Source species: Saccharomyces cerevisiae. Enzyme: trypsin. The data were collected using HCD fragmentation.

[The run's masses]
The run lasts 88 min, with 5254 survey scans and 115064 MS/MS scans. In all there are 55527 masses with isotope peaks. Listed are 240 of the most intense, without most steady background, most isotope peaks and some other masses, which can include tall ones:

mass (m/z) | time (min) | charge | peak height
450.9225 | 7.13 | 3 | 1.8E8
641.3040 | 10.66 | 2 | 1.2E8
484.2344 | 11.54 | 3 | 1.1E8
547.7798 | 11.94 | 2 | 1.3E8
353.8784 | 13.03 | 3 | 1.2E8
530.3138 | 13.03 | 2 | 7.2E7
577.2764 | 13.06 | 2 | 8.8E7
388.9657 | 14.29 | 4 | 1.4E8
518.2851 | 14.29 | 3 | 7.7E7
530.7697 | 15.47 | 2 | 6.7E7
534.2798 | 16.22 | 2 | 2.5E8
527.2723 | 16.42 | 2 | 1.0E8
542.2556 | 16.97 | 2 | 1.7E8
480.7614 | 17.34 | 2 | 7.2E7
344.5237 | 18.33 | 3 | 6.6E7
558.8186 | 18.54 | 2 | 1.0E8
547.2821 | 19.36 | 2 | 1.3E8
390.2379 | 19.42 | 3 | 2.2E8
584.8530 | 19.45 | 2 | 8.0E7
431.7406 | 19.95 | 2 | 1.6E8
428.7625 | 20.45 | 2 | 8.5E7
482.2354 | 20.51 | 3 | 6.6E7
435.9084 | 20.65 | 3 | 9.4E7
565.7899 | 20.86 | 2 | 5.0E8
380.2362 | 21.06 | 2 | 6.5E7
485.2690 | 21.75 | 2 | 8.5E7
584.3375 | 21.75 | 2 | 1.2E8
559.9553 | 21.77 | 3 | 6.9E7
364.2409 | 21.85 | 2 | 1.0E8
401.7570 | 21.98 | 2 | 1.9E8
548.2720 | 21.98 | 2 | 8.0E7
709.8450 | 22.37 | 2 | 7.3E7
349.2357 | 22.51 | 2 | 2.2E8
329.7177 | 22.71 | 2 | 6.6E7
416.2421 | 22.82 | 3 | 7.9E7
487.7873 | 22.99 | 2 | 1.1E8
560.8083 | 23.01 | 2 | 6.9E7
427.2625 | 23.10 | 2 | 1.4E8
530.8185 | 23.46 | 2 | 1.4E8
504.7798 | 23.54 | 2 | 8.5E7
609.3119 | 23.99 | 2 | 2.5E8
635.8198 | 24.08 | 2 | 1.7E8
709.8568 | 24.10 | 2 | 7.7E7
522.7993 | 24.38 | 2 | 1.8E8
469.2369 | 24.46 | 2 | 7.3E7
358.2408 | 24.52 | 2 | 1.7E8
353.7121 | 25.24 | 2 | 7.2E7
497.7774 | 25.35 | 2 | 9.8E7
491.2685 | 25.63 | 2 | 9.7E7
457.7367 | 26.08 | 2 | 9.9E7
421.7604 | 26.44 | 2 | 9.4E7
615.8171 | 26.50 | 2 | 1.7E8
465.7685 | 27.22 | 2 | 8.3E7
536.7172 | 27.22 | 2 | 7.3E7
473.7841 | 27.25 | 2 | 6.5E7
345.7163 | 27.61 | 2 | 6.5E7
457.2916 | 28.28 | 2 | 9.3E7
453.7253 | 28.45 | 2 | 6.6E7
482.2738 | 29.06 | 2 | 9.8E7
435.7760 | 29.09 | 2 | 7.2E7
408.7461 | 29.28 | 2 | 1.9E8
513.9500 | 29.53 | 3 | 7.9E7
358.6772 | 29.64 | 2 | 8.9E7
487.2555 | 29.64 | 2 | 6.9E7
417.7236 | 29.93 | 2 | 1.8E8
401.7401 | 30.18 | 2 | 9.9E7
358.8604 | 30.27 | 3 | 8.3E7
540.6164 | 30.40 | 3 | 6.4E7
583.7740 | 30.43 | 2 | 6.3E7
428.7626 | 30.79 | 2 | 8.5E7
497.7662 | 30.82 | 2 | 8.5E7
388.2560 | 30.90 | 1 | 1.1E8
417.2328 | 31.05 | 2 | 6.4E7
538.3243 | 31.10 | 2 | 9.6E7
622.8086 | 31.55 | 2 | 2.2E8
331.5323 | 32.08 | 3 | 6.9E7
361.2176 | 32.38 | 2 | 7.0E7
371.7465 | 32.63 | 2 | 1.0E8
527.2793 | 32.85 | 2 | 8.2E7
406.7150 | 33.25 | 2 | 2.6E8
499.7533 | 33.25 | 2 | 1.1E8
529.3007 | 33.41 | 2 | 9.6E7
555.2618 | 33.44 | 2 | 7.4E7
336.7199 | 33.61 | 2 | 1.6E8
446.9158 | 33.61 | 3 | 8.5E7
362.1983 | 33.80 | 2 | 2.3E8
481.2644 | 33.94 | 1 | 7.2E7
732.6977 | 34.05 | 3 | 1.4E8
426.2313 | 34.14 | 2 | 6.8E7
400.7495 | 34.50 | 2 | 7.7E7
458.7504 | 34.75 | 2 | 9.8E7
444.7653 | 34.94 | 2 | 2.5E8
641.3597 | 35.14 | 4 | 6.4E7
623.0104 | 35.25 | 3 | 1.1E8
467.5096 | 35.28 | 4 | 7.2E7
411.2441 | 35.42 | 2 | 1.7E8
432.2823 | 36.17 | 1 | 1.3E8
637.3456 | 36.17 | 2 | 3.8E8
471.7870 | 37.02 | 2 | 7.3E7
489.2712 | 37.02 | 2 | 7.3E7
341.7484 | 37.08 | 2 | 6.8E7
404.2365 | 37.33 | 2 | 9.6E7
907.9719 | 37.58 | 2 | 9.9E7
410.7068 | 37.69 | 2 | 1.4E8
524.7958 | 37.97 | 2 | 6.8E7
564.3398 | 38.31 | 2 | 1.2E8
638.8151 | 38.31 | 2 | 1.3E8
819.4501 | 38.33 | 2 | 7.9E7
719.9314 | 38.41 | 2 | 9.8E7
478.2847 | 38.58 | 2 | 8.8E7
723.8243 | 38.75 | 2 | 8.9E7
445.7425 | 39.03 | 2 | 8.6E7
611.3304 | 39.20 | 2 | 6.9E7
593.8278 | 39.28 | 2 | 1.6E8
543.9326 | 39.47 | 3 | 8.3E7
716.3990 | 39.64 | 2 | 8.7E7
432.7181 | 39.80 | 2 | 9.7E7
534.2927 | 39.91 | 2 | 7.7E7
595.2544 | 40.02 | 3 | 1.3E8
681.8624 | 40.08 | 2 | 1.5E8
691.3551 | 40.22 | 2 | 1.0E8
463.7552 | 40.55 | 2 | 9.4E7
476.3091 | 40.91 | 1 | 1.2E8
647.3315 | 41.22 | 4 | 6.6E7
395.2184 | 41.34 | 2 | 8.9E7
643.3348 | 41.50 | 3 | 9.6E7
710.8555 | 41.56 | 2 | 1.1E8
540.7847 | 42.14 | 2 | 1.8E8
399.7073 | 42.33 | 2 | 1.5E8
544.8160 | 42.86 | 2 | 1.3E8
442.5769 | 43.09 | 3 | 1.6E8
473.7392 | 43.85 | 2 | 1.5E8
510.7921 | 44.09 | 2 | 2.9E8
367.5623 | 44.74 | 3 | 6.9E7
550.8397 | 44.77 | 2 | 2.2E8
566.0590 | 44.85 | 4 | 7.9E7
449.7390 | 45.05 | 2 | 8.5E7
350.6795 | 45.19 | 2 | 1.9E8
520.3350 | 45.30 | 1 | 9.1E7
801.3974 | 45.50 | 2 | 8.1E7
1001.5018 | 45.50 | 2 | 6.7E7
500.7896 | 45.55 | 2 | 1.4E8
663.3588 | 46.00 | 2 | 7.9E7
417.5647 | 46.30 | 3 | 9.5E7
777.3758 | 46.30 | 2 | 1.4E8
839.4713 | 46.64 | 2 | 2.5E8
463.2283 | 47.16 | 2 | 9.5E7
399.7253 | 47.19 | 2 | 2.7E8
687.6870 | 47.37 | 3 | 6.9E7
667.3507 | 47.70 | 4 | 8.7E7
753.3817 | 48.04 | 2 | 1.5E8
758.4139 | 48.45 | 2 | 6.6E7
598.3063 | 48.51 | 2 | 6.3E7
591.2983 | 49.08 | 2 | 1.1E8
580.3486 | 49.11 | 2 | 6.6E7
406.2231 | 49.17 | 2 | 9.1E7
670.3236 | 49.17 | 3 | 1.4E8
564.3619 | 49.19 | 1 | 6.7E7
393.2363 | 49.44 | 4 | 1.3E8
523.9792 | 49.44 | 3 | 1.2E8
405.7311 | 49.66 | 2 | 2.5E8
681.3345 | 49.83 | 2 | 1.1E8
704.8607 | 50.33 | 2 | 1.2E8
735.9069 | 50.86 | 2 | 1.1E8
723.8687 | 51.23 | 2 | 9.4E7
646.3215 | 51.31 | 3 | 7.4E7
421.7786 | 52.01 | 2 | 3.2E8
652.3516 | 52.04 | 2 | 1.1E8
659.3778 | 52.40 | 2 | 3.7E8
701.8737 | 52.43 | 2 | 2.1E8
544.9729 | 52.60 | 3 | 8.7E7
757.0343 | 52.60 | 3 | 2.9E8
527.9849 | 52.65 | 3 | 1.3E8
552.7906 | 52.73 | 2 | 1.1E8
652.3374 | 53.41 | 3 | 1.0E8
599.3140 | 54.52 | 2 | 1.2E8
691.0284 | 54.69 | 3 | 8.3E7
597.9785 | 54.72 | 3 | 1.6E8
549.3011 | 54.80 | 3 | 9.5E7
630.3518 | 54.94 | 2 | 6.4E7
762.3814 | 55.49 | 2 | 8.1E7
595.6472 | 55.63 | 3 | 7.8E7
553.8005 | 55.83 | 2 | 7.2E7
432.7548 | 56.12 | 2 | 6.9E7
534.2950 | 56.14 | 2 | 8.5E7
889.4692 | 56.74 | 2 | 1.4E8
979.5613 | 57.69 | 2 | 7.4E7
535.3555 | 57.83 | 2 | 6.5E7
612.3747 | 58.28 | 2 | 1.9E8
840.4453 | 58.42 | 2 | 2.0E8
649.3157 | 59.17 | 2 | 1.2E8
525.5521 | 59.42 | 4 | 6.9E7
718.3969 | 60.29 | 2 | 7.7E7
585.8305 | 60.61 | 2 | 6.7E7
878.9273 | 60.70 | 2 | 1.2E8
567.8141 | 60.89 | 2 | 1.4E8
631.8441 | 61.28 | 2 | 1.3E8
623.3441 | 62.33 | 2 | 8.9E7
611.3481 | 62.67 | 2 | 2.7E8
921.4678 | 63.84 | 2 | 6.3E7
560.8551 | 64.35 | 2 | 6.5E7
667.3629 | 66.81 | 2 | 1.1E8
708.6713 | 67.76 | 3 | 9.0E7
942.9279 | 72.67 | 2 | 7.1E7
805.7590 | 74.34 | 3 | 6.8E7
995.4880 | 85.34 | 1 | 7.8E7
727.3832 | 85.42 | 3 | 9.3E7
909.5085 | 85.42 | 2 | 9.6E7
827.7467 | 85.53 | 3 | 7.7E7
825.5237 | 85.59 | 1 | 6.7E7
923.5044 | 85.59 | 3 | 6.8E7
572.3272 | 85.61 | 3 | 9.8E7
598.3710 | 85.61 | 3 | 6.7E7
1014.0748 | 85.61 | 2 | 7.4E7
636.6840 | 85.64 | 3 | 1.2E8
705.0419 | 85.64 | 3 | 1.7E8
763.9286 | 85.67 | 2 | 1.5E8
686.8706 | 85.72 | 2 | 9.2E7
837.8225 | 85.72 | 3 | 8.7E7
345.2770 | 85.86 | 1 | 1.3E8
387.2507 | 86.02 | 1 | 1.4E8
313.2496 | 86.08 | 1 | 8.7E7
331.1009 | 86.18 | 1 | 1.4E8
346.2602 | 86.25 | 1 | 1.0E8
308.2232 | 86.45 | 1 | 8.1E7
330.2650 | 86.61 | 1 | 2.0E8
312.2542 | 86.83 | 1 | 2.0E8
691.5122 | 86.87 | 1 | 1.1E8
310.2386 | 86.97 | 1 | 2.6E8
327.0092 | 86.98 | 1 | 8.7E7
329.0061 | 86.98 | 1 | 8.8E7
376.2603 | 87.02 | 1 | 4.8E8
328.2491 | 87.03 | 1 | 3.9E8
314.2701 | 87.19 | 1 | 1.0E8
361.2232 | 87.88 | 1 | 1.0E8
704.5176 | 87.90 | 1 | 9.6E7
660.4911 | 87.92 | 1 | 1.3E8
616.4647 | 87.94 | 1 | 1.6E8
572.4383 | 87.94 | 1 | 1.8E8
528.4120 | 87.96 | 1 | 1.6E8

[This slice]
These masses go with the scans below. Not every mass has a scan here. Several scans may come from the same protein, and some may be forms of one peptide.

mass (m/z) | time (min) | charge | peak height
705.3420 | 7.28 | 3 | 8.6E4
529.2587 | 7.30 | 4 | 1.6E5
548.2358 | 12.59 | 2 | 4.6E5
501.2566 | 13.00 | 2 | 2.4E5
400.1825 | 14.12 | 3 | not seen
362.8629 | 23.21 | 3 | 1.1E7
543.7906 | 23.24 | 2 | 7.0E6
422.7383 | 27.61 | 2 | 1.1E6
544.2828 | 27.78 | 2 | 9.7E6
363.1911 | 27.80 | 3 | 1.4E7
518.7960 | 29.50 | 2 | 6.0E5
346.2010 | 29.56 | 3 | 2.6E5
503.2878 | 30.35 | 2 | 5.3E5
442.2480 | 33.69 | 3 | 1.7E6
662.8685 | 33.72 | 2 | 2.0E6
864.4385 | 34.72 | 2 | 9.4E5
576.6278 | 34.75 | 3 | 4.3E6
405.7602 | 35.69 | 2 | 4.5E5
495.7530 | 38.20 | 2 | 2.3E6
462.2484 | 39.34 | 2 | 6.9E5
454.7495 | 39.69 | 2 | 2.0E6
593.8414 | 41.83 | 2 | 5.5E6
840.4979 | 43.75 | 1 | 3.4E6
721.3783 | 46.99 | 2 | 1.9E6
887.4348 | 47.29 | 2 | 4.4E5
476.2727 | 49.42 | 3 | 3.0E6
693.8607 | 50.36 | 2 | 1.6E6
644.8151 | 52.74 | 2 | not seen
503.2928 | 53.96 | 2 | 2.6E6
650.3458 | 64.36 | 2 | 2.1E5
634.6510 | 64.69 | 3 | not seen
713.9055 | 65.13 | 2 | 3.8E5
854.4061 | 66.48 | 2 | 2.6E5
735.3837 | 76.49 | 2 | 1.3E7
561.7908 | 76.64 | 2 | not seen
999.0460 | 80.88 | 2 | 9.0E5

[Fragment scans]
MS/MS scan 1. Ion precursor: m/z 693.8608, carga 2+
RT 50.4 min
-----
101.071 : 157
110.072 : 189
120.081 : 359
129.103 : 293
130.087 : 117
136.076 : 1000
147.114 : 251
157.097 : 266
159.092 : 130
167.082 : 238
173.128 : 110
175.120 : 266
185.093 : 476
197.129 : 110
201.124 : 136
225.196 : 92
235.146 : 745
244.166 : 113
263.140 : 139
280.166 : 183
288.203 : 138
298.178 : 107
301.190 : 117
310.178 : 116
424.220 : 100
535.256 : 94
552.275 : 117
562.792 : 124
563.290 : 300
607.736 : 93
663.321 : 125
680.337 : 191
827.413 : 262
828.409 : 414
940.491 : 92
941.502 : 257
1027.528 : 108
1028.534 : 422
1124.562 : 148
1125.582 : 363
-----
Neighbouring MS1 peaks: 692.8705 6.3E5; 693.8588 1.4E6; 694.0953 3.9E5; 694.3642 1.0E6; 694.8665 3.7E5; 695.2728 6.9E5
Shortlist:
#1 YVPSIFQQNYK (prob. 99%)
What each peak is: [(147.114, "y1"), (310.178, "y2"), (424.220, "y3"), (552.275, "y4"), (680.337, "y5"), (827.413, "y6"), (940.491, "y7"), (1027.528, "y8"), (1124.562, "y9"), (562.792, "y9²⁺"), (263.140, "b2"), (129.103, "y1-H2O"), (130.087, "y1-NH3"), (535.256, "y4-NH3"), (663.321, "y5-NH3"), (235.146, "a2"), (157.097, "int. PS-CO"), (167.082, "int. PS-H2O"), (173.128, "int. SI-CO"), (185.093, "int. PS"), (197.129, "int. VP"), (201.124, "int. SI"), (280.166, "int. PSI-H2O"), (298.178, "int. PSI"), (101.071, "imm Q"), (120.081, "imm F"), (136.076, "imm Y")]

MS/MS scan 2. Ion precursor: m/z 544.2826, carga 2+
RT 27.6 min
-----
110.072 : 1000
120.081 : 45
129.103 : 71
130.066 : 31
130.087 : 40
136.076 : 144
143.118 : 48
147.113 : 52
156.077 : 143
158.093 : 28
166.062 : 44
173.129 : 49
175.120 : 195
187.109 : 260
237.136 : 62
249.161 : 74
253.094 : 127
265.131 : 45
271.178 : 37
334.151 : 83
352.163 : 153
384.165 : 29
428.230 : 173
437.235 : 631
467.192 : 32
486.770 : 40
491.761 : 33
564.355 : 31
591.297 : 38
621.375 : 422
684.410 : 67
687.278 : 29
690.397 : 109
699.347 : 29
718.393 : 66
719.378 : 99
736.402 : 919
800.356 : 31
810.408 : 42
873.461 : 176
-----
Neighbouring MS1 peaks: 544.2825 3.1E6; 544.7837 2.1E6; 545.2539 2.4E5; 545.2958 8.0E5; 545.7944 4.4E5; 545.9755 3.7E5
Shortlist:
#1 DVHN[+0.9840]GYILR (prob. 99%)
What each peak is: [(175.120, "y1"), (564.355, "y4"), (621.375, "y5"), (736.402, "y6"), (873.461, "y7"), (437.235, "y7²⁺"), (486.770, "y8²⁺"), (352.163, "b3"), (467.192, "b4"), (687.278, "b6"), (800.356, "b7"), (158.093, "y1-NH3"), (271.178, "y2-NH3"), (719.378, "y6-NH3"), (334.151, "b3-H2O"), (187.109, "a2"), (237.136, "int. VH"), (253.094, "int. HN[+0.9840]"), (110.072, "imm H"), (136.076, "imm Y")]

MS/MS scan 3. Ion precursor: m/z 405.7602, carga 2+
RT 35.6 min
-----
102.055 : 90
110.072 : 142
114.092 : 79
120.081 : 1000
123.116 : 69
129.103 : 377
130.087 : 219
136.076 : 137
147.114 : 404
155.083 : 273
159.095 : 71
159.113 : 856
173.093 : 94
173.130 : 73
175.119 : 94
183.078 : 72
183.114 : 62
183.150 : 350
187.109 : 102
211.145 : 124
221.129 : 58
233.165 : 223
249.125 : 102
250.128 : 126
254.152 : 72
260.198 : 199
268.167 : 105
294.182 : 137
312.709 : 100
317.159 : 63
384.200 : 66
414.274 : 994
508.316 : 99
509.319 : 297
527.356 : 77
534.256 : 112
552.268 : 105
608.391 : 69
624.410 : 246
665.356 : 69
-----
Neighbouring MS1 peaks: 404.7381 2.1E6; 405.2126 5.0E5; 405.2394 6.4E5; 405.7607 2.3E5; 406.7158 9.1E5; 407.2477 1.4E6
Shortlist:
#1 SVPIPGIK (prob. 98%)
What each peak is: [(147.114, "y1"), (260.198, "y2"), (414.274, "y4"), (527.356, "y5"), (624.410, "y6"), (312.709, "y6²⁺"), (187.109, "b2"), (129.103, "y1-H2O"), (130.087, "y1-NH3"), (159.113, "a2"), (268.167, "int. IPG")]

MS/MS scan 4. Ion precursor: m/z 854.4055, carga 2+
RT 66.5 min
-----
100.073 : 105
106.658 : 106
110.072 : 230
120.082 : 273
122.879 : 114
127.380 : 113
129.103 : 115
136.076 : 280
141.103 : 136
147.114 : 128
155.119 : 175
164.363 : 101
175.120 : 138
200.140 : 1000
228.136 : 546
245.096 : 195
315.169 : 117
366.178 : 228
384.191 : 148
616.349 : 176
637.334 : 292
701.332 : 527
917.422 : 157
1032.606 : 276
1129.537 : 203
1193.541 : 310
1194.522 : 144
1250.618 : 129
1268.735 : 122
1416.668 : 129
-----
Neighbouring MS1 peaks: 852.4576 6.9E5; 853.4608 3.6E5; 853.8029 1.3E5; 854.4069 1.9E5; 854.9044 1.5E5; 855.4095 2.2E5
Shortlist:
#1 NISSIFESEPM[+15.9949]YFK (prob. 90%)
What each peak is: [(147.114, "y1"), (701.332, "y5"), (917.422, "y7"), (1193.541, "y9"), (228.136, "b2"), (315.169, "b3"), (129.103, "y1-H2O"), (1129.537, "y9-CH4SO"), (384.191, "b4-H2O"), (200.140, "a2"), (245.096, "int. PM[+15.9949]"), (120.082, "imm F"), (136.076, "imm Y")]

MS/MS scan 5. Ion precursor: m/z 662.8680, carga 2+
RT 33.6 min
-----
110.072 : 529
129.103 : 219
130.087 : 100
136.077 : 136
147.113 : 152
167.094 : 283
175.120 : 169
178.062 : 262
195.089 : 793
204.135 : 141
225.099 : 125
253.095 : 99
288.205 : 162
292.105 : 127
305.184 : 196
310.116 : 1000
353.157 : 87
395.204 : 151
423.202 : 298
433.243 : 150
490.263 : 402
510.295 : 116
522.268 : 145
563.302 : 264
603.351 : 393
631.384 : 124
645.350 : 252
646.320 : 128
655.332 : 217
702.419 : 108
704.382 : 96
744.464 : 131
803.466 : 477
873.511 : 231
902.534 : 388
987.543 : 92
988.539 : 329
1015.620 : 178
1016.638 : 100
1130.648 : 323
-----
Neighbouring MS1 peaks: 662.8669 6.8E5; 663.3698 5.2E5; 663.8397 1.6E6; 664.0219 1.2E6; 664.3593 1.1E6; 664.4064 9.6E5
Shortlist:
#1 GHDIVTVIGGATGK (prob. 99%)
What each peak is: [(147.113, "y1"), (204.135, "y2"), (305.184, "y3"), (433.243, "y5"), (490.263, "y6"), (603.351, "y7"), (702.419, "y8"), (803.466, "y9"), (902.534, "y10"), (1015.620, "y11"), (1130.648, "y12"), (195.089, "b2"), (310.116, "b3"), (423.202, "b4"), (522.268, "b5"), (129.103, "y1-H2O"), (130.087, "y1-NH3"), (292.105, "b3-H2O"), (704.382, "b7-H2O"), (167.094, "a2"), (395.204, "a4"), (225.099, "int. HD-CO"), (253.095, "int. HD"), (110.072, "imm H")]

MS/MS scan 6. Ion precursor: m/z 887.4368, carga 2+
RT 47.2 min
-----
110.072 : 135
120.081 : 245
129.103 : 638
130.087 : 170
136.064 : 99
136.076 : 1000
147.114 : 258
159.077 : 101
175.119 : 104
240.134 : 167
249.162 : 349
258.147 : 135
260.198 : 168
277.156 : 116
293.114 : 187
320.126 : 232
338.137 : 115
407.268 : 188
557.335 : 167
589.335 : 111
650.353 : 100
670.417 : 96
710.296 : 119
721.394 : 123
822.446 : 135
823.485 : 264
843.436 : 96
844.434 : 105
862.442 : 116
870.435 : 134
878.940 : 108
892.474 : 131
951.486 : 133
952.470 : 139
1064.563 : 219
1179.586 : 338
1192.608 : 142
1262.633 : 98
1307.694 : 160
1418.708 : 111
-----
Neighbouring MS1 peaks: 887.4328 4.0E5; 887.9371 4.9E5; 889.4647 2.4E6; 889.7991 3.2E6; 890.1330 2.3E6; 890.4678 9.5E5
Shortlist:
#1 SSYEKDIETANEFIK (prob. 99%)
What each peak is: [(147.114, "y1"), (260.198, "y2"), (407.268, "y3"), (650.353, "y5"), (721.394, "y6"), (822.446, "y7"), (951.486, "y8"), (1064.563, "y9"), (1179.586, "y10"), (1307.694, "y11"), (338.137, "b3"), (710.296, "b6"), (129.103, "y1-H2O"), (130.087, "y1-NH3"), (1418.708, "y12-H2O"), (320.126, "b3-H2O"), (240.134, "int. EK-H2O"), (258.147, "int. EK"), (293.114, "int. YE"), (120.081, "imm F"), (136.076, "imm Y")]

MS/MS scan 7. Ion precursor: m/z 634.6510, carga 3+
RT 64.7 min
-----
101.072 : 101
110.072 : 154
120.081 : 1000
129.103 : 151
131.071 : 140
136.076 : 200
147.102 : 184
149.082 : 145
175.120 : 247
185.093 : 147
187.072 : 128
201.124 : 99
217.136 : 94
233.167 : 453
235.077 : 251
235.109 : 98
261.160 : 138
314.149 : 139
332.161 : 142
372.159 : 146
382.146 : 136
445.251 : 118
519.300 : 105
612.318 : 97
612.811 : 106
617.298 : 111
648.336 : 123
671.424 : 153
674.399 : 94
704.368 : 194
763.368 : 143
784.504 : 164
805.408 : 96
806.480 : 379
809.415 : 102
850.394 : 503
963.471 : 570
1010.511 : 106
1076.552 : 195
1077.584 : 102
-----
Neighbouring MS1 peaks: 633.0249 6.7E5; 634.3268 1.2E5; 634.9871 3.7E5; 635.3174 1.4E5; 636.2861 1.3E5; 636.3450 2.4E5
Shortlist:
#1 M[+15.9949]SFLPSFILSDESKER (prob. 99%)
What each peak is: [(175.120, "y1"), (519.300, "y4"), (648.336, "y5"), (763.368, "y6"), (850.394, "y7"), (963.471, "y8"), (1076.552, "y9"), (612.318, "y10²⁺"), (704.368, "y12²⁺"), (235.077, "b2"), (382.146, "b3"), (185.093, "int. PS"), (201.124, "int. LS"), (233.167, "int. FL-CO"), (235.109, "int. SF"), (261.160, "int. FL"), (332.161, "int. PSF"), (445.251, "int. SFLP"), (120.081, "imm F")]

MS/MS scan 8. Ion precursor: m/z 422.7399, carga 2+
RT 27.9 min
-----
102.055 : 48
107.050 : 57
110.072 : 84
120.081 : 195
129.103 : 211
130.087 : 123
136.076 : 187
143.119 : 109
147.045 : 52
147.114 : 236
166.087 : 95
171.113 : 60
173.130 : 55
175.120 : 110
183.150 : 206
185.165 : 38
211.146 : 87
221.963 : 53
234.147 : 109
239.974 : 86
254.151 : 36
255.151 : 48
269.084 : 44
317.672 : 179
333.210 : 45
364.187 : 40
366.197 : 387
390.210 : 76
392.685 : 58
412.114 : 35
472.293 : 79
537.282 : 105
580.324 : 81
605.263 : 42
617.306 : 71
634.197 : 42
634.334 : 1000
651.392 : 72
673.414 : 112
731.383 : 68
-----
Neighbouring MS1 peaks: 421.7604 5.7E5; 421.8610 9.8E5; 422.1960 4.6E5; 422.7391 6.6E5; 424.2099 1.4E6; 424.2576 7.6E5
Shortlist:
#1 LPPFSQR (prob. 99%)
What each peak is: [(175.120, "y1"), (390.210, "y3"), (537.282, "y4"), (634.334, "y5"), (317.672, "y5²⁺"), (731.383, "y6"), (366.197, "y6²⁺"), (211.146, "b2"), (617.306, "y5-NH3"), (183.150, "a2"), (120.081, "imm F")]

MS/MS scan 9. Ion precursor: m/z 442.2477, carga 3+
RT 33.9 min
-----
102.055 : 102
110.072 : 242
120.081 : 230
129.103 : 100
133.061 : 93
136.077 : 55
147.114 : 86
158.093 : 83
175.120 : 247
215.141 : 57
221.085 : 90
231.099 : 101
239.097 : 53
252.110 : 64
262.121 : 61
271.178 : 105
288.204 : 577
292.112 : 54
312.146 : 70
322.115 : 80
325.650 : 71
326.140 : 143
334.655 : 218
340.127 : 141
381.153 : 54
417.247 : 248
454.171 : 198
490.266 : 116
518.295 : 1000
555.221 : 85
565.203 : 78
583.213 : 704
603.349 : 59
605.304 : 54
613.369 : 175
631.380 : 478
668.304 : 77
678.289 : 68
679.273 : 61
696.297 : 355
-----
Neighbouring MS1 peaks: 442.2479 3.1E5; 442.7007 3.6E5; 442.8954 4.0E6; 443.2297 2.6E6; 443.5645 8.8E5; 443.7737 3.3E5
The same neutral mass as scan 5, at another charge and at about the same time. The peaks in common include scan 5's y1, y6 and y7.
Shortlist:
#1 GHDIVTVIGGATGK (prob. 60%)
What each peak is: [(147.114, "y1"), (490.266, "y6"), (603.349, "y7"), (129.103, "y1-H2O"), (605.304, "b6-H2O"), (110.072, "imm H")]

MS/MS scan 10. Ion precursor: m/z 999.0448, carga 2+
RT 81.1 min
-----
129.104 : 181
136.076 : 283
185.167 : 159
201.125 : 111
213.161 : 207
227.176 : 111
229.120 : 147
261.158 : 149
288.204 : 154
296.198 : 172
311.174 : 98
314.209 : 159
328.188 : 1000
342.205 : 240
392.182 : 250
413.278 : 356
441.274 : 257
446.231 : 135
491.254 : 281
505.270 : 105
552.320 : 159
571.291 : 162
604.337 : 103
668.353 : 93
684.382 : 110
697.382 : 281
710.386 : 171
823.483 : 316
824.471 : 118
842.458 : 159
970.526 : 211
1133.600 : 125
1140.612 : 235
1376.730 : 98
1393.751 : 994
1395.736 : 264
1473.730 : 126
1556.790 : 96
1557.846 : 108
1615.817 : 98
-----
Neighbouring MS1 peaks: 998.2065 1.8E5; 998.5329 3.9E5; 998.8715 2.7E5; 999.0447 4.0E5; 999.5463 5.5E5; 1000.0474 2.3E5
Shortlist:
#1 VLDLYPGVGIQSAIFYNK (prob. 90%)
What each peak is: [(261.158, "y2"), (571.291, "y4"), (684.382, "y5"), (1140.612, "y10"), (1393.751, "y13"), (697.382, "y13²⁺"), (213.161, "b2"), (328.188, "b3"), (441.274, "b4"), (604.337, "b5"), (129.104, "y1-H2O"), (1376.730, "y13-NH3"), (185.167, "a2"), (413.278, "a4"), (201.125, "int. LD-CO"), (229.120, "int. LD"), (311.174, "int. PGVG"), (342.205, "int. LDL"), (392.182, "int. DLY"), (505.270, "int. LDLY"), (552.320, "int. PGVGIQ"), (136.076, "imm Y")]

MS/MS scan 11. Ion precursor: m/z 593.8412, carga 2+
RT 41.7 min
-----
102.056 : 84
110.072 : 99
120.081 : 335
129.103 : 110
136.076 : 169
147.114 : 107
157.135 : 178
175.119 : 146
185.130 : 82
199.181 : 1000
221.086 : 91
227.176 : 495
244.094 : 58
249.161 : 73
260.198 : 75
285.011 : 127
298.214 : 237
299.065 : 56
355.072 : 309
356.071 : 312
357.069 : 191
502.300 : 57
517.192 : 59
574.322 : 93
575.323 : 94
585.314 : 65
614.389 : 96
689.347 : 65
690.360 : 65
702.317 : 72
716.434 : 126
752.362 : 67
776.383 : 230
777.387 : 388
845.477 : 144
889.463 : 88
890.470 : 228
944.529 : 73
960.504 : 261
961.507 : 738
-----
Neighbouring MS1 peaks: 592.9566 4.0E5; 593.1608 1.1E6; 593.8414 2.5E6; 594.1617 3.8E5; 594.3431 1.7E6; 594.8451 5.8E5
Shortlist:
#1 LIAISDANELK (prob. 99%)
What each peak is: [(147.114, "y1"), (260.198, "y2"), (574.322, "y5"), (689.347, "y6"), (776.383, "y7"), (889.463, "y8"), (960.504, "y9"), (227.176, "b2"), (298.214, "b3"), (129.103, "y1-H2O"), (199.181, "a2"), (102.056, "imm E")]

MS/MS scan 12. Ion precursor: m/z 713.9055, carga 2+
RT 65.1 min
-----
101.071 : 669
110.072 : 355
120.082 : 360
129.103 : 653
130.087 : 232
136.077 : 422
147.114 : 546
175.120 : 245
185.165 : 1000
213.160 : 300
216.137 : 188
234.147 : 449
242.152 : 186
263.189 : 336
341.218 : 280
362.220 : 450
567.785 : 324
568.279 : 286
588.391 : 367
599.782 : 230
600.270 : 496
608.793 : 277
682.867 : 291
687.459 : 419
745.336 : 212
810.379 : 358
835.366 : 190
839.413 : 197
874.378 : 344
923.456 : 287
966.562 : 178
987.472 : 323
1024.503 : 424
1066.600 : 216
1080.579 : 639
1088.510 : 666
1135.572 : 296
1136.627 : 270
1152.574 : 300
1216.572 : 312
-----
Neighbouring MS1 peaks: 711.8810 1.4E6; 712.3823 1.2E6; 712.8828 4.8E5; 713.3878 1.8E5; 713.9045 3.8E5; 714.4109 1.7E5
Shortlist:
#1 [+42.0106]-MSVPIPGIKDISK (prob. 35%)
What each peak is: [(147.114, "y1"), (234.147, "y2"), (1080.579, "b10"), (129.103, "y1-H2O"), (130.087, "y1-NH3"), (216.137, "y2-H2O")]

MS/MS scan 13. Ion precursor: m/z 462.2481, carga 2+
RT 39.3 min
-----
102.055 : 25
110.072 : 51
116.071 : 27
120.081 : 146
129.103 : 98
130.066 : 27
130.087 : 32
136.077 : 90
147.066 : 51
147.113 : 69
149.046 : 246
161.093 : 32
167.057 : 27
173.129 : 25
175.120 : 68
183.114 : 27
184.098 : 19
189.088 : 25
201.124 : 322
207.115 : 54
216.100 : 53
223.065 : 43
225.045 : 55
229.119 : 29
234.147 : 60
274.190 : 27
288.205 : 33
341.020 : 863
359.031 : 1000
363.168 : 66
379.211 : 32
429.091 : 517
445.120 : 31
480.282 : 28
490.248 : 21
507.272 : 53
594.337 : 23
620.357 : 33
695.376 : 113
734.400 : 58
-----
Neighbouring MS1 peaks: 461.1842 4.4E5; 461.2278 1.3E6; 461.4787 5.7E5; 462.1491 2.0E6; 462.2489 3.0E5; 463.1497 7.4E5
Shortlist:
#1 DLTNFVSK (prob. 95%)
What each peak is: [(147.113, "y1"), (234.147, "y2"), (480.282, "y4"), (695.376, "y6"), (229.119, "b2"), (129.103, "y1-H2O"), (130.087, "y1-NH3"), (201.124, "a2"), (120.081, "imm F")]

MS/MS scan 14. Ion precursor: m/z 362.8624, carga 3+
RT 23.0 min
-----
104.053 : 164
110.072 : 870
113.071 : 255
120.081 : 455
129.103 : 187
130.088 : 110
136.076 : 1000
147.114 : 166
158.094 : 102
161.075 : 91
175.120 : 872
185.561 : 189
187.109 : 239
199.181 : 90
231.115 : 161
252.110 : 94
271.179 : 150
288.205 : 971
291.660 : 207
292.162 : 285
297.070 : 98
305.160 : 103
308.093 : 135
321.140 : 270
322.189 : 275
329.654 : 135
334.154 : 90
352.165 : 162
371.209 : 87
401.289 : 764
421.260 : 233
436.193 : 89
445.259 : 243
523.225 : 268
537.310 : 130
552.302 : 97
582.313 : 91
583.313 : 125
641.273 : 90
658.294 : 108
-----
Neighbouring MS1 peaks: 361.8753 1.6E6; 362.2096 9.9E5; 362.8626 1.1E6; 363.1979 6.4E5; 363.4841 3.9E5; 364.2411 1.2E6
Shortlist:
#1 DVHNGYILR (prob. 99%)
What each peak is: [(175.120, "y1"), (288.205, "y2"), (401.289, "y3"), (352.165, "b3"), (523.225, "b5"), (158.094, "y1-NH3"), (271.179, "y2-NH3"), (334.154, "b3-H2O"), (187.109, "a2"), (252.110, "int. HN"), (110.072, "imm H"), (136.076, "imm Y")]

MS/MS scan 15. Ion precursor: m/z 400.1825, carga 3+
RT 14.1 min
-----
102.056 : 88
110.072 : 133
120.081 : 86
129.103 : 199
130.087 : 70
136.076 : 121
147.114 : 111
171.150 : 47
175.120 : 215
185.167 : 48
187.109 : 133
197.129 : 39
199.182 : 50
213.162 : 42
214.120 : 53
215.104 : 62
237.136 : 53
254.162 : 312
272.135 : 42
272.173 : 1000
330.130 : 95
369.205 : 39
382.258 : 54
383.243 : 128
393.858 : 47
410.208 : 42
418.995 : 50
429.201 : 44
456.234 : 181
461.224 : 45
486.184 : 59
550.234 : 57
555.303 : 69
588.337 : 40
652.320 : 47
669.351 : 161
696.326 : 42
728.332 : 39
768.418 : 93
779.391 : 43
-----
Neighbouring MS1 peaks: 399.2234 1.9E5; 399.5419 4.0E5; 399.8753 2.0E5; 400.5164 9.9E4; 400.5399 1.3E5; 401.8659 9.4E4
Shortlist: not identified

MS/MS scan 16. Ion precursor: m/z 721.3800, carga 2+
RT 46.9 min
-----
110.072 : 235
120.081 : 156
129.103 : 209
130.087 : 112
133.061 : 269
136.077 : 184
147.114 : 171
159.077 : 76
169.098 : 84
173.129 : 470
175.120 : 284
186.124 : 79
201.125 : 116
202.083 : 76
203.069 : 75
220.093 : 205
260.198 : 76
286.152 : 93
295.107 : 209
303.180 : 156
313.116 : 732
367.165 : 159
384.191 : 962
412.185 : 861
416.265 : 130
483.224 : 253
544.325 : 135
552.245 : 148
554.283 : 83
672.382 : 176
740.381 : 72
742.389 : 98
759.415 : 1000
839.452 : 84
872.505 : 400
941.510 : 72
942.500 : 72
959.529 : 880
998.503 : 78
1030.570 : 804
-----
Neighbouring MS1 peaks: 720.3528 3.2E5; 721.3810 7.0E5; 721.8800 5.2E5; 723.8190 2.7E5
Shortlist:
#1 [-17.0265]-QSNVASISQQLQR (prob. 99%)
What each peak is: [(175.120, "y1"), (303.180, "y2"), (416.265, "y3"), (544.325, "y4"), (672.382, "y5"), (759.415, "y6"), (872.505, "y7"), (959.529, "y8"), (1030.570, "y9"), (313.116, "b3"), (412.185, "b4"), (483.224, "b5"), (286.152, "y2-NH3"), (742.389, "y6-NH3"), (942.500, "y8-NH3"), (295.107, "b3-H2O"), (552.245, "b6-H2O"), (384.191, "a4"), (159.077, "int. AS"), (173.129, "int. SI-CO"), (201.125, "int. SI"), (202.083, "int. SN")]

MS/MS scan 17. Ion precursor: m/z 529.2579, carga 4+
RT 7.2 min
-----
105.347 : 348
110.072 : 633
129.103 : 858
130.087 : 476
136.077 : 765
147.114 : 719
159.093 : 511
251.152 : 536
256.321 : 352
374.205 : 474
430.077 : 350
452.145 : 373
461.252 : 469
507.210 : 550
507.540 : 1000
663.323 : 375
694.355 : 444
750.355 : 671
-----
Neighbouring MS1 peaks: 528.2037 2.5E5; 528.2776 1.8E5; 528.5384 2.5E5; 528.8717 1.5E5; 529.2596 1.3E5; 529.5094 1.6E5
Shortlist:
#1 LHSHDHKPPVSESSDWQK (prob. 90%)
What each peak is: [(147.114, "y1"), (461.252, "y3"), (663.323, "y5"), (750.355, "y6"), (694.355, "y12²⁺"), (251.152, "b2"), (129.103, "y1-H2O"), (130.087, "y1-NH3"), (110.072, "imm H"), (159.093, "imm W")]

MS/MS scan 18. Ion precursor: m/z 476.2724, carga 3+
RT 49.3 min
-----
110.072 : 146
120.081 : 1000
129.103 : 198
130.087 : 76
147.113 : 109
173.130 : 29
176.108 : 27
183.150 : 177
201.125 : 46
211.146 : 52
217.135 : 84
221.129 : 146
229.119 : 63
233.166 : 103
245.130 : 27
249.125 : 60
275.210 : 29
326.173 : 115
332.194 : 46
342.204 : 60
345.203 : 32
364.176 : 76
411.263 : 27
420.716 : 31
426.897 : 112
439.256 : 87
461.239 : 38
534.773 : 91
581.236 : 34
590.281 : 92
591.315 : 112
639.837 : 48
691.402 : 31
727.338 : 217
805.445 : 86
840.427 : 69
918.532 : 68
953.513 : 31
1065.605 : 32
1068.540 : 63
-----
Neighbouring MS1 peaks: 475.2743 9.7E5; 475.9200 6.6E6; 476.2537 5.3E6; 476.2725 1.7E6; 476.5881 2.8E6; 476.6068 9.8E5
Shortlist:
#1 IFTFLNSSEIKK (prob. 99%)
What each peak is: [(147.113, "y1"), (275.210, "y2"), (691.402, "y6"), (805.445, "y7"), (918.532, "y8"), (1065.605, "y9"), (129.103, "y1-H2O"), (130.087, "y1-NH3"), (233.166, "a2"), (120.081, "imm F")]
Another precursor seems to contribute: FPLDLIHEEGQK, 3+, precursor 475.92. Ions: b2 245.130, y3 332.194, y4 461.239, y5 590.281, y6 727.338, y7 840.427, y8 953.513, y9 1068.540

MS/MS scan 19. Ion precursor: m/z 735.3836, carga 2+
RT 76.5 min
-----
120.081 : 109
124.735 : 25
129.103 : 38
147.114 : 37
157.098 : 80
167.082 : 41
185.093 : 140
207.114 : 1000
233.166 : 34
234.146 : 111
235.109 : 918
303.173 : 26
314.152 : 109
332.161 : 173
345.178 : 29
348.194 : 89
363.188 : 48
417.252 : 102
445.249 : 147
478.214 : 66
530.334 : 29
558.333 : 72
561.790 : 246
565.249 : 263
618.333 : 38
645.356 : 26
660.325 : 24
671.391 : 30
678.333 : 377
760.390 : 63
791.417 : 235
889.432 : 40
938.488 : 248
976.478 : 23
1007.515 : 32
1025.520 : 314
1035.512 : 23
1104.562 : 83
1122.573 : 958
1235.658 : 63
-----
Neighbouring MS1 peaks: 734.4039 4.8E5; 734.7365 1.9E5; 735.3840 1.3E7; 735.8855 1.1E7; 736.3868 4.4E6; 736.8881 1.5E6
Shortlist:
#1 SFLPSFILSDESK (prob. 99%)
What each peak is: [(147.114, "y1"), (234.146, "y2"), (363.188, "y3"), (478.214, "y4"), (565.249, "y5"), (678.333, "y6"), (791.417, "y7"), (938.488, "y8"), (1025.520, "y9"), (1122.573, "y10"), (561.790, "y10²⁺"), (1235.658, "y11"), (618.333, "y11²⁺"), (235.109, "b2"), (348.194, "b3"), (445.249, "b4"), (129.103, "y1-H2O"), (345.178, "y3-H2O"), (660.325, "y6-H2O"), (1007.515, "y9-H2O"), (1104.562, "y10-H2O"), (207.114, "a2"), (417.252, "a4"), (157.098, "int. PS-CO"), (167.082, "int. PS-H2O"), (185.093, "int. PS"), (314.152, "int. PSF-H2O"), (332.161, "int. PSF"), (558.333, "int. PSFIL"), (120.081, "imm F")]

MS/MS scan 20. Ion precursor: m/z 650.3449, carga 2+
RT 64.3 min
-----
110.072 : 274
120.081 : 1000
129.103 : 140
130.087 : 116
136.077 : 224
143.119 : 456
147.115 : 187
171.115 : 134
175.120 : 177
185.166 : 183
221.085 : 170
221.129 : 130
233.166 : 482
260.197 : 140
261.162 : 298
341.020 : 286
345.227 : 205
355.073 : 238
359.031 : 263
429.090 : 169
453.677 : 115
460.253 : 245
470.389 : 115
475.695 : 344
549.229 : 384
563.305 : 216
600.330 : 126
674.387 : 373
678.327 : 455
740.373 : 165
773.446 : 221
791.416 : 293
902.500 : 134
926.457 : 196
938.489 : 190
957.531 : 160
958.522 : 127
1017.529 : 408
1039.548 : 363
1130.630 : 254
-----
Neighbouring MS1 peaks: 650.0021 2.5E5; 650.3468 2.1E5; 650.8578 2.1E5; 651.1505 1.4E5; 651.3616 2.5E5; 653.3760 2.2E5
Compared with scan 18, this peptide measures about 127.12 Da lighter. The peaks in common include that scan's y1. Shifted by that mass: that scan's y7 to 678.327 (y6 here), y8 to 791.416 (y7 here), y9 to 938.489 (y8 here).
Shortlist:
#1 IFTFLN[+0.9840]SSEIK (prob. 99%)
What each peak is: [(147.115, "y1"), (260.197, "y2"), (563.305, "y5"), (678.327, "y6"), (791.416, "y7"), (938.489, "y8"), (1039.548, "y9"), (261.162, "b2"), (129.103, "y1-H2O"), (130.087, "y1-NH3"), (233.166, "a2"), (120.081, "imm F")]

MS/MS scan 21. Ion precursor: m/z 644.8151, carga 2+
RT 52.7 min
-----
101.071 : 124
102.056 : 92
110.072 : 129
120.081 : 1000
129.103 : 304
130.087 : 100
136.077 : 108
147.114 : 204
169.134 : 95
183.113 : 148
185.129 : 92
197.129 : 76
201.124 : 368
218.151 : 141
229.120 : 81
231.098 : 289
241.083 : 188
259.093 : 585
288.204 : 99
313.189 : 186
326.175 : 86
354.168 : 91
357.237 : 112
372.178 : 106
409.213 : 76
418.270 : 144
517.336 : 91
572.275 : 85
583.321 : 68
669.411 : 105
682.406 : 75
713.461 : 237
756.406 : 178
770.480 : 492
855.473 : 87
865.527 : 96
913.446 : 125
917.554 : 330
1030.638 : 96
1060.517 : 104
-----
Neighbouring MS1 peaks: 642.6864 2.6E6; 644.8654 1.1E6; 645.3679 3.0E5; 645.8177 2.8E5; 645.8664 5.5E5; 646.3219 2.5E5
Shortlist:
#1 EVFGGNIYFDK (prob. 99%)
What each peak is: [(147.114, "y1"), (409.213, "y3"), (572.275, "y4"), (913.446, "y8"), (1060.517, "y9"), (229.120, "b2"), (129.103, "y1-H2O"), (130.087, "y1-NH3"), (102.056, "a1"), (201.124, "a2"), (120.081, "imm F"), (136.077, "imm Y")]
Another precursor seems to contribute: EEIFGPVVTVAK, 2+, precursor 644.87. Ions: y2 218.151, b2 259.093, b3 372.178, y4 418.270, y5 517.336, y7 713.461, y8 770.480, y9 917.554, y10 1030.638

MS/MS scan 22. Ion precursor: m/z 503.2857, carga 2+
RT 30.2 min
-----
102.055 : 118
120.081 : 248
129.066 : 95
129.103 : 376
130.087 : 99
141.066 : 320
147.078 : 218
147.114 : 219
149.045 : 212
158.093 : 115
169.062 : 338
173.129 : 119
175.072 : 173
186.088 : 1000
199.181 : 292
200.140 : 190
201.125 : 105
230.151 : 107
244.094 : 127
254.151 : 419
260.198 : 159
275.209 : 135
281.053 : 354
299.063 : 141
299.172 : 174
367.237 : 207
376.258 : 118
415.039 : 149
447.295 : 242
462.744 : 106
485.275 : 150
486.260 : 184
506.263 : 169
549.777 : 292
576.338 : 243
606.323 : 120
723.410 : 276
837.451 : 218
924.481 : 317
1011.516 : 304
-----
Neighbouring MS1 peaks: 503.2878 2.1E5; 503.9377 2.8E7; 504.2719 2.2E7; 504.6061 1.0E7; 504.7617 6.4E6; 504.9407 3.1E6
Shortlist:
#1 KATNAHVHK (prob. 40%)
What each peak is: [(147.114, "y1"), (200.140, "b2"), (486.260, "b5"), (129.103, "y1-H2O"), (130.087, "y1-NH3")]

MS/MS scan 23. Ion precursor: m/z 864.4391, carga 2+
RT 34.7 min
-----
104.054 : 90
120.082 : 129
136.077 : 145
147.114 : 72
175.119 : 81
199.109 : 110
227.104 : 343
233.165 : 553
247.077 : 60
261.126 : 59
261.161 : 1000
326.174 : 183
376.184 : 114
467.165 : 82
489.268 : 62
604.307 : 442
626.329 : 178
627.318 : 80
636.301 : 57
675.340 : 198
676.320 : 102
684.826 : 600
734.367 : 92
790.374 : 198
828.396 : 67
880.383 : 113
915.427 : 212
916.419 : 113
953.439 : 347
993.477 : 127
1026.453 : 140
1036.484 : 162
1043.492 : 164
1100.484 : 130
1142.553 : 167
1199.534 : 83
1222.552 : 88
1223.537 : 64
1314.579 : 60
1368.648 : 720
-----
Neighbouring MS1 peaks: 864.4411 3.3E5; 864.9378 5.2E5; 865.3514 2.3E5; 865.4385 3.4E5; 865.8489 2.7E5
Shortlist:
#1 IFVPEVQSSDHINDK (prob. 99%)
What each peak is: [(147.114, "y1"), (376.184, "y3"), (489.268, "y4"), (626.329, "y5"), (828.396, "y7"), (915.427, "y8"), (1043.492, "y9"), (1142.553, "y10"), (636.301, "y11²⁺"), (1368.648, "y12"), (684.826, "y12²⁺"), (734.367, "y13²⁺"), (261.161, "b2"), (1026.453, "y9-NH3"), (676.320, "y12-NH3²⁺"), (233.165, "a2"), (199.109, "int. PE-CO"), (227.104, "int. PE"), (326.174, "int. VPE"), (120.082, "imm F")]

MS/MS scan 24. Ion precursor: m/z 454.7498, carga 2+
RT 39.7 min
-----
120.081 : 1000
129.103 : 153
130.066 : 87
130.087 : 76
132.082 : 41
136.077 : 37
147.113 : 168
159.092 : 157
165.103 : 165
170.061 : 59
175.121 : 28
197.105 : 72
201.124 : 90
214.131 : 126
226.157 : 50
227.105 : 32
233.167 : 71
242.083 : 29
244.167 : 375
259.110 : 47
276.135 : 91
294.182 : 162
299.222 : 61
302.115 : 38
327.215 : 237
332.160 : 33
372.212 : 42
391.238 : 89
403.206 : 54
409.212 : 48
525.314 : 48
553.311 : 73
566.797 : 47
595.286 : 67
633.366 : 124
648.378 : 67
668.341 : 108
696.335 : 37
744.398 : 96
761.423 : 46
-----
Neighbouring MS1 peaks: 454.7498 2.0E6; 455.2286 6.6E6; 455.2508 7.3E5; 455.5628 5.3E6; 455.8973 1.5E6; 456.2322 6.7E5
Shortlist:
#1 FQEIFPK (prob. 99%)
What each peak is: [(147.113, "y1"), (244.167, "y2"), (391.238, "y3"), (633.366, "y5"), (761.423, "y6"), (276.135, "b2"), (129.103, "y1-H2O"), (130.087, "y1-NH3"), (226.157, "y2-H2O"), (744.398, "y6-NH3"), (372.212, "y6-H2O²⁺"), (259.110, "b2-NH3"), (120.081, "imm F")]

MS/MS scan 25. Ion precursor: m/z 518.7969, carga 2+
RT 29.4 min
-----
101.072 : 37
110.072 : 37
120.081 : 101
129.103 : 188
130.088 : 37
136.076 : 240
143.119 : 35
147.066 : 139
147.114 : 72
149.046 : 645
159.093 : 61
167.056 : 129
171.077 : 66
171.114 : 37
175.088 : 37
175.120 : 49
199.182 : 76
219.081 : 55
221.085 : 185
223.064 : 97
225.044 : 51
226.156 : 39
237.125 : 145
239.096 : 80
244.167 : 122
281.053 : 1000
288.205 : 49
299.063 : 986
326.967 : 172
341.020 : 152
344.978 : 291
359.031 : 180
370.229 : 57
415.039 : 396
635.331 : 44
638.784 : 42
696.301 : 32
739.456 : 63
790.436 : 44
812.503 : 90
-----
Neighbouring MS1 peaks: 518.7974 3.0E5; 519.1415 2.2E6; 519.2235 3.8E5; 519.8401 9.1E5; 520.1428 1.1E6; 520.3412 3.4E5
Shortlist:
#1 KFQEIFPK (prob. 90%)
What each peak is: [(147.114, "y1"), (244.167, "y2"), (129.103, "y1-H2O"), (130.088, "y1-NH3"), (226.156, "y2-H2O"), (101.072, "imm Q"), (120.081, "imm F")]

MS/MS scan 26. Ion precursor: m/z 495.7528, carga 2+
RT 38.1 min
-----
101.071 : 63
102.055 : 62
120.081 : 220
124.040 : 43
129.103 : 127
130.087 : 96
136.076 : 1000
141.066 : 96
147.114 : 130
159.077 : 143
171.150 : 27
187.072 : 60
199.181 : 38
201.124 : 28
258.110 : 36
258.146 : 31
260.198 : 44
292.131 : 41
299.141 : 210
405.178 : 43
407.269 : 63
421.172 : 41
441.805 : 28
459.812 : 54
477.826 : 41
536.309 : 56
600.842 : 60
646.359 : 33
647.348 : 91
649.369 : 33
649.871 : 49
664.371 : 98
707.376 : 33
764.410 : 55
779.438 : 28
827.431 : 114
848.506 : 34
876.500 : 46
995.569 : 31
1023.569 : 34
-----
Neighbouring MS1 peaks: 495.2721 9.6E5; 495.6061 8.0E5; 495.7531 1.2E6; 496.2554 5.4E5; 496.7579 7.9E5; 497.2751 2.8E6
Shortlist:
#1 YYQEFLK (prob. 99%)
What each peak is: [(147.114, "y1"), (260.198, "y2"), (407.269, "y3"), (536.309, "y4"), (664.371, "y5"), (827.431, "y6"), (129.103, "y1-H2O"), (130.087, "y1-NH3"), (646.359, "y5-H2O"), (647.348, "y5-NH3"), (299.141, "a2"), (258.110, "int. QE"), (292.131, "int. YQ"), (405.178, "int. QEF"), (421.172, "int. YQE"), (101.071, "imm Q"), (102.055, "imm E"), (120.081, "imm F"), (136.076, "imm Y")]

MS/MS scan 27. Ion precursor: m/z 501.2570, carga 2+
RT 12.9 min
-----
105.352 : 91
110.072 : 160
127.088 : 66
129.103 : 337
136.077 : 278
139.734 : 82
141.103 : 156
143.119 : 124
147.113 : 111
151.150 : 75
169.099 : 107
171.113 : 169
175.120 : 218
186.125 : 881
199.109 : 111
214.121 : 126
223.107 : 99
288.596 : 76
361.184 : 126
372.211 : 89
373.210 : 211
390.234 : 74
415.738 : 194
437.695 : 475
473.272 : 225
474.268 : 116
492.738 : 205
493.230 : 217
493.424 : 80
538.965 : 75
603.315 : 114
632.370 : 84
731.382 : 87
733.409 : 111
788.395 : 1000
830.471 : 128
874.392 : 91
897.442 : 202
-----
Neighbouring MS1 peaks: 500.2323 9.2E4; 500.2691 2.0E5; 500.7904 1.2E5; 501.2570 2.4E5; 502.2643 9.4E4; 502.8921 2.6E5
Shortlist:
#1 NVGQEIGER (prob. 99%)
What each peak is: [(175.120, "y1"), (361.184, "y3"), (474.268, "y4"), (603.315, "y5"), (731.382, "y6"), (788.395, "y7"), (214.121, "b2"), (186.125, "a2"), (492.738, "precursor-NH3²⁺"), (143.119, "int. IG-CO"), (171.113, "int. IG")]

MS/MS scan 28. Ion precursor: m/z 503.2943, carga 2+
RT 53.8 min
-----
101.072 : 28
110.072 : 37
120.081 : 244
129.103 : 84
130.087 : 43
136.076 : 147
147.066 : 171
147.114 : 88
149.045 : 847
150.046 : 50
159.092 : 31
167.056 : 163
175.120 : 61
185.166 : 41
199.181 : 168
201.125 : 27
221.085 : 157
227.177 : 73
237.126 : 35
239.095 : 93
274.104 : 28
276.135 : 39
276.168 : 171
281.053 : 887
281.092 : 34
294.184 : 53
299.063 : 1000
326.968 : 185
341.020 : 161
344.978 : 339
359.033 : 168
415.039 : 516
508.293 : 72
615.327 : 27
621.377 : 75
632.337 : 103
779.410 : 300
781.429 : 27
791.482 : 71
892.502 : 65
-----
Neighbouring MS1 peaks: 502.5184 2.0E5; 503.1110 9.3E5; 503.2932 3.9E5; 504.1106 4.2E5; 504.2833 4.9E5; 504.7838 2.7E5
Shortlist:
#1 ILFQLDTR (prob. 98%)
What each peak is: [(175.120, "y1"), (276.168, "y2"), (632.337, "y5"), (779.410, "y6"), (892.502, "y7"), (227.177, "b2"), (199.181, "a2"), (101.072, "imm Q"), (120.081, "imm F")]
Another precursor seems to contribute: TDGLLGLYR, 2+, precursor 504.28. Ions: b3 274.104, y4 508.293, y5 621.377, y7 791.482

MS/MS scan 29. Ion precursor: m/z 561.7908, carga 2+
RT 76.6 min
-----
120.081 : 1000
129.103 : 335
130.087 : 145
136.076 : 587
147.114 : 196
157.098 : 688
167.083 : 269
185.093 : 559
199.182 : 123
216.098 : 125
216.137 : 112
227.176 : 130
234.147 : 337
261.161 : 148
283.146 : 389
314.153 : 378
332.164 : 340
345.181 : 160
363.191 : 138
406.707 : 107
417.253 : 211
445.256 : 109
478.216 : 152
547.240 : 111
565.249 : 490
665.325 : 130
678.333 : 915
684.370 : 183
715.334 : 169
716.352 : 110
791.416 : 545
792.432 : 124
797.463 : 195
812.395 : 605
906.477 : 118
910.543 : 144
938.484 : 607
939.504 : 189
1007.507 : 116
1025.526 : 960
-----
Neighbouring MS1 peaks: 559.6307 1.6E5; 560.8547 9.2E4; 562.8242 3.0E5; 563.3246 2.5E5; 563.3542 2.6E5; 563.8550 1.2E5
Relative to scan 19, the neutral mass is about 347.19 Da lighter. The peaks in common include that scan's y2, y3, y4, y5, y6, y7, y8 and y9.
Shortlist:
#1 PSFILSDESK (prob. 99%)
What each peak is: [(147.114, "y1"), (234.147, "y2"), (363.191, "y3"), (478.216, "y4"), (565.249, "y5"), (678.333, "y6"), (791.416, "y7"), (938.484, "y8"), (1025.526, "y9"), (185.093, "b2"), (332.164, "b3"), (129.103, "y1-H2O"), (130.087, "y1-NH3"), (216.137, "y2-H2O"), (345.181, "y3-H2O"), (547.240, "y5-H2O"), (1007.507, "y9-H2O"), (167.083, "b2-H2O"), (314.153, "b3-H2O"), (157.098, "a2"), (199.182, "int. IL-CO"), (227.176, "int. IL"), (261.161, "int. FI"), (120.081, "imm F")]

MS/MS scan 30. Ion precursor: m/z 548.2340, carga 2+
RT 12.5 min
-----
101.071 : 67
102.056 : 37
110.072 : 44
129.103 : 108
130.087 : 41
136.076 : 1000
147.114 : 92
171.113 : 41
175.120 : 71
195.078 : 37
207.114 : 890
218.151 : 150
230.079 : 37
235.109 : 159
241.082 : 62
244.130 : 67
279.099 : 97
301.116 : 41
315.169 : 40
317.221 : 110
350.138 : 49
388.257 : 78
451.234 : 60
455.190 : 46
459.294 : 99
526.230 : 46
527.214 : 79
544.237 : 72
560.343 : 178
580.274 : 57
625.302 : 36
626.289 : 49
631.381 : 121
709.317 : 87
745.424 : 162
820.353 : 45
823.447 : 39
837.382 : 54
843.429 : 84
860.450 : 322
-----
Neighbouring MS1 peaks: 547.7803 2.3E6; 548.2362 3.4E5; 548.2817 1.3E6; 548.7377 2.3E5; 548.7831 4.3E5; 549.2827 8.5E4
Shortlist:
#1 EEQEEFER (prob. 90%)
What each peak is: [(175.120, "y1"), (451.234, "y3"), (580.274, "y4"), (709.317, "y5"), (837.382, "y6"), (820.353, "y6-NH3"), (241.082, "b2-H2O"), (102.056, "a1"), (101.071, "imm Q")]

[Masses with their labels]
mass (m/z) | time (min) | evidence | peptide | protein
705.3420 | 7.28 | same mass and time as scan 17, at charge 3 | LHSHDHKPPVSESSDWQK | PMT1
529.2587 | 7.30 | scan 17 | LHSHDHKPPVSESSDWQK | PMT1
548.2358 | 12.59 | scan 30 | EEQEEFER | SDH8
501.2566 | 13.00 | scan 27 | NVGQEIGER | FOL1
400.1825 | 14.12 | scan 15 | no label | -
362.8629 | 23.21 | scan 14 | DVHNGYILR | BI4 (or a close relative)
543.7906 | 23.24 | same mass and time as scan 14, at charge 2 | DVHNGYILR | BI4 (or a close relative)
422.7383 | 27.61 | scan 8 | LPPFSQR | AIM11
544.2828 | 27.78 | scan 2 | DVHN[+0.9840]GYILR | BI4 (or a close relative)
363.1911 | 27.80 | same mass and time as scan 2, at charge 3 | DVHN[+0.9840]GYILR | BI4 (or a close relative)
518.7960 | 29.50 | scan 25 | KFQEIFPK | MSS2
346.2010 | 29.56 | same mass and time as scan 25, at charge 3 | KFQEIFPK | MSS2
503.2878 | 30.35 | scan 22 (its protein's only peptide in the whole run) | KATNAHVHK (only a guess) | TFG1, if the peptide is right (rests on one peptide)
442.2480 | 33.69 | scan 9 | GHDIVTVIGGATGK (uncertain) | MSY1, if the peptide is right
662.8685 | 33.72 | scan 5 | GHDIVTVIGGATGK | MSY1
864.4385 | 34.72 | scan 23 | IFVPEVQSSDHINDK | MTF1
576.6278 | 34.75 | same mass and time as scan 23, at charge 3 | IFVPEVQSSDHINDK | MTF1
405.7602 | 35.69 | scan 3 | SVPIPGIK | MTF1
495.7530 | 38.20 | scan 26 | YYQEFLK | MSS2
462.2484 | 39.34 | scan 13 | DLTNFVSK | FOL1
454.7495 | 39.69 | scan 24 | FQEIFPK | MSS2
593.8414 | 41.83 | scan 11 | LIAISDANELK | MTF1
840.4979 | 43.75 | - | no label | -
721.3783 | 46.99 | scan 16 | [-17.0265]-QSNVASISQQLQR | MSY1
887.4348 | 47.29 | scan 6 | SSYEKDIETANEFIK | MSS2
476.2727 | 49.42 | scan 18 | IFTFLNSSEIKK | MSY1
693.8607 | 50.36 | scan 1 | YVPSIFQQNYK | AIM11
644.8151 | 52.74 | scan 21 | EVFGGNIYFDK | BI4
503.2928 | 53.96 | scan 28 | ILFQLDTR | MSS2
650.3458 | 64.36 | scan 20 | IFTFLN[+0.9840]SSEIK | MSY1
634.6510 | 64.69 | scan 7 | M[+15.9949]SFLPSFILSDESKER | TOM7
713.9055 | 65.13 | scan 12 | [+42.0106]-MSVPIPGIKDISK (only a guess) | MTF1, if the peptide is right
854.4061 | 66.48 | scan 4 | NISSIFESEPM[+15.9949]YFK | FOL1
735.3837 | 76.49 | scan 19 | SFLPSFILSDESK | TOM7
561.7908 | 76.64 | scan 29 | PSFILSDESK | TOM7
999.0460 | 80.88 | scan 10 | VLDLYPGVGIQSAIFYNK | MTF1

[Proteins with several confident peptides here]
- Scans 1 and 8: 2 peptides of Altered inheritance of mitochondria protein 11 (AIM11, P87275). These scans cover residues 42-59 of its 137 residues.
- Scans 2, 14 and 21: 2 peptides of Intron-encoded RNA maturase bI4 (BI4, P03879). These scans cover residues 71-79 and 555-565 of its 638 residues. 1 of the peptides could also come from a close relative.
- Scans 3, 10, 11 and 23: 4 peptides of Mitochondrial transcription factor 1 (MTF1, P14908). These scans cover residues 2-9, 50-67, 117-131 and 204-214 of its 341 residues. Scan 12 may belong here too.
- Scans 4, 13 and 27: 3 peptides of Folic acid synthesis protein FOL1 (FOL1, P53848). These scans cover residues 79-86, 332-345 and 690-698 of its 824 residues.
- Scans 5, 16, 18 and 20: 4 peptides of Tyrosine--tRNA ligase, mitochondrial (MSY1, P48527). These scans cover residues 117-130, 150-162 and 342-353 of its 492 residues. Scan 9 may belong here too.
- Scans 6, 24, 25, 26 and 28: 5 peptides of Protein MSS2, mitochondrial (MSS2, P40990). These scans cover residues 17-24, 31-38, 133-147 and 177-183 of its 351 residues.
- Scans 7, 19 and 29: 3 peptides of Mitochondrial import receptor subunit TOM7 (TOM7, P53507). These scans cover residues 1-16 of its 60 residues.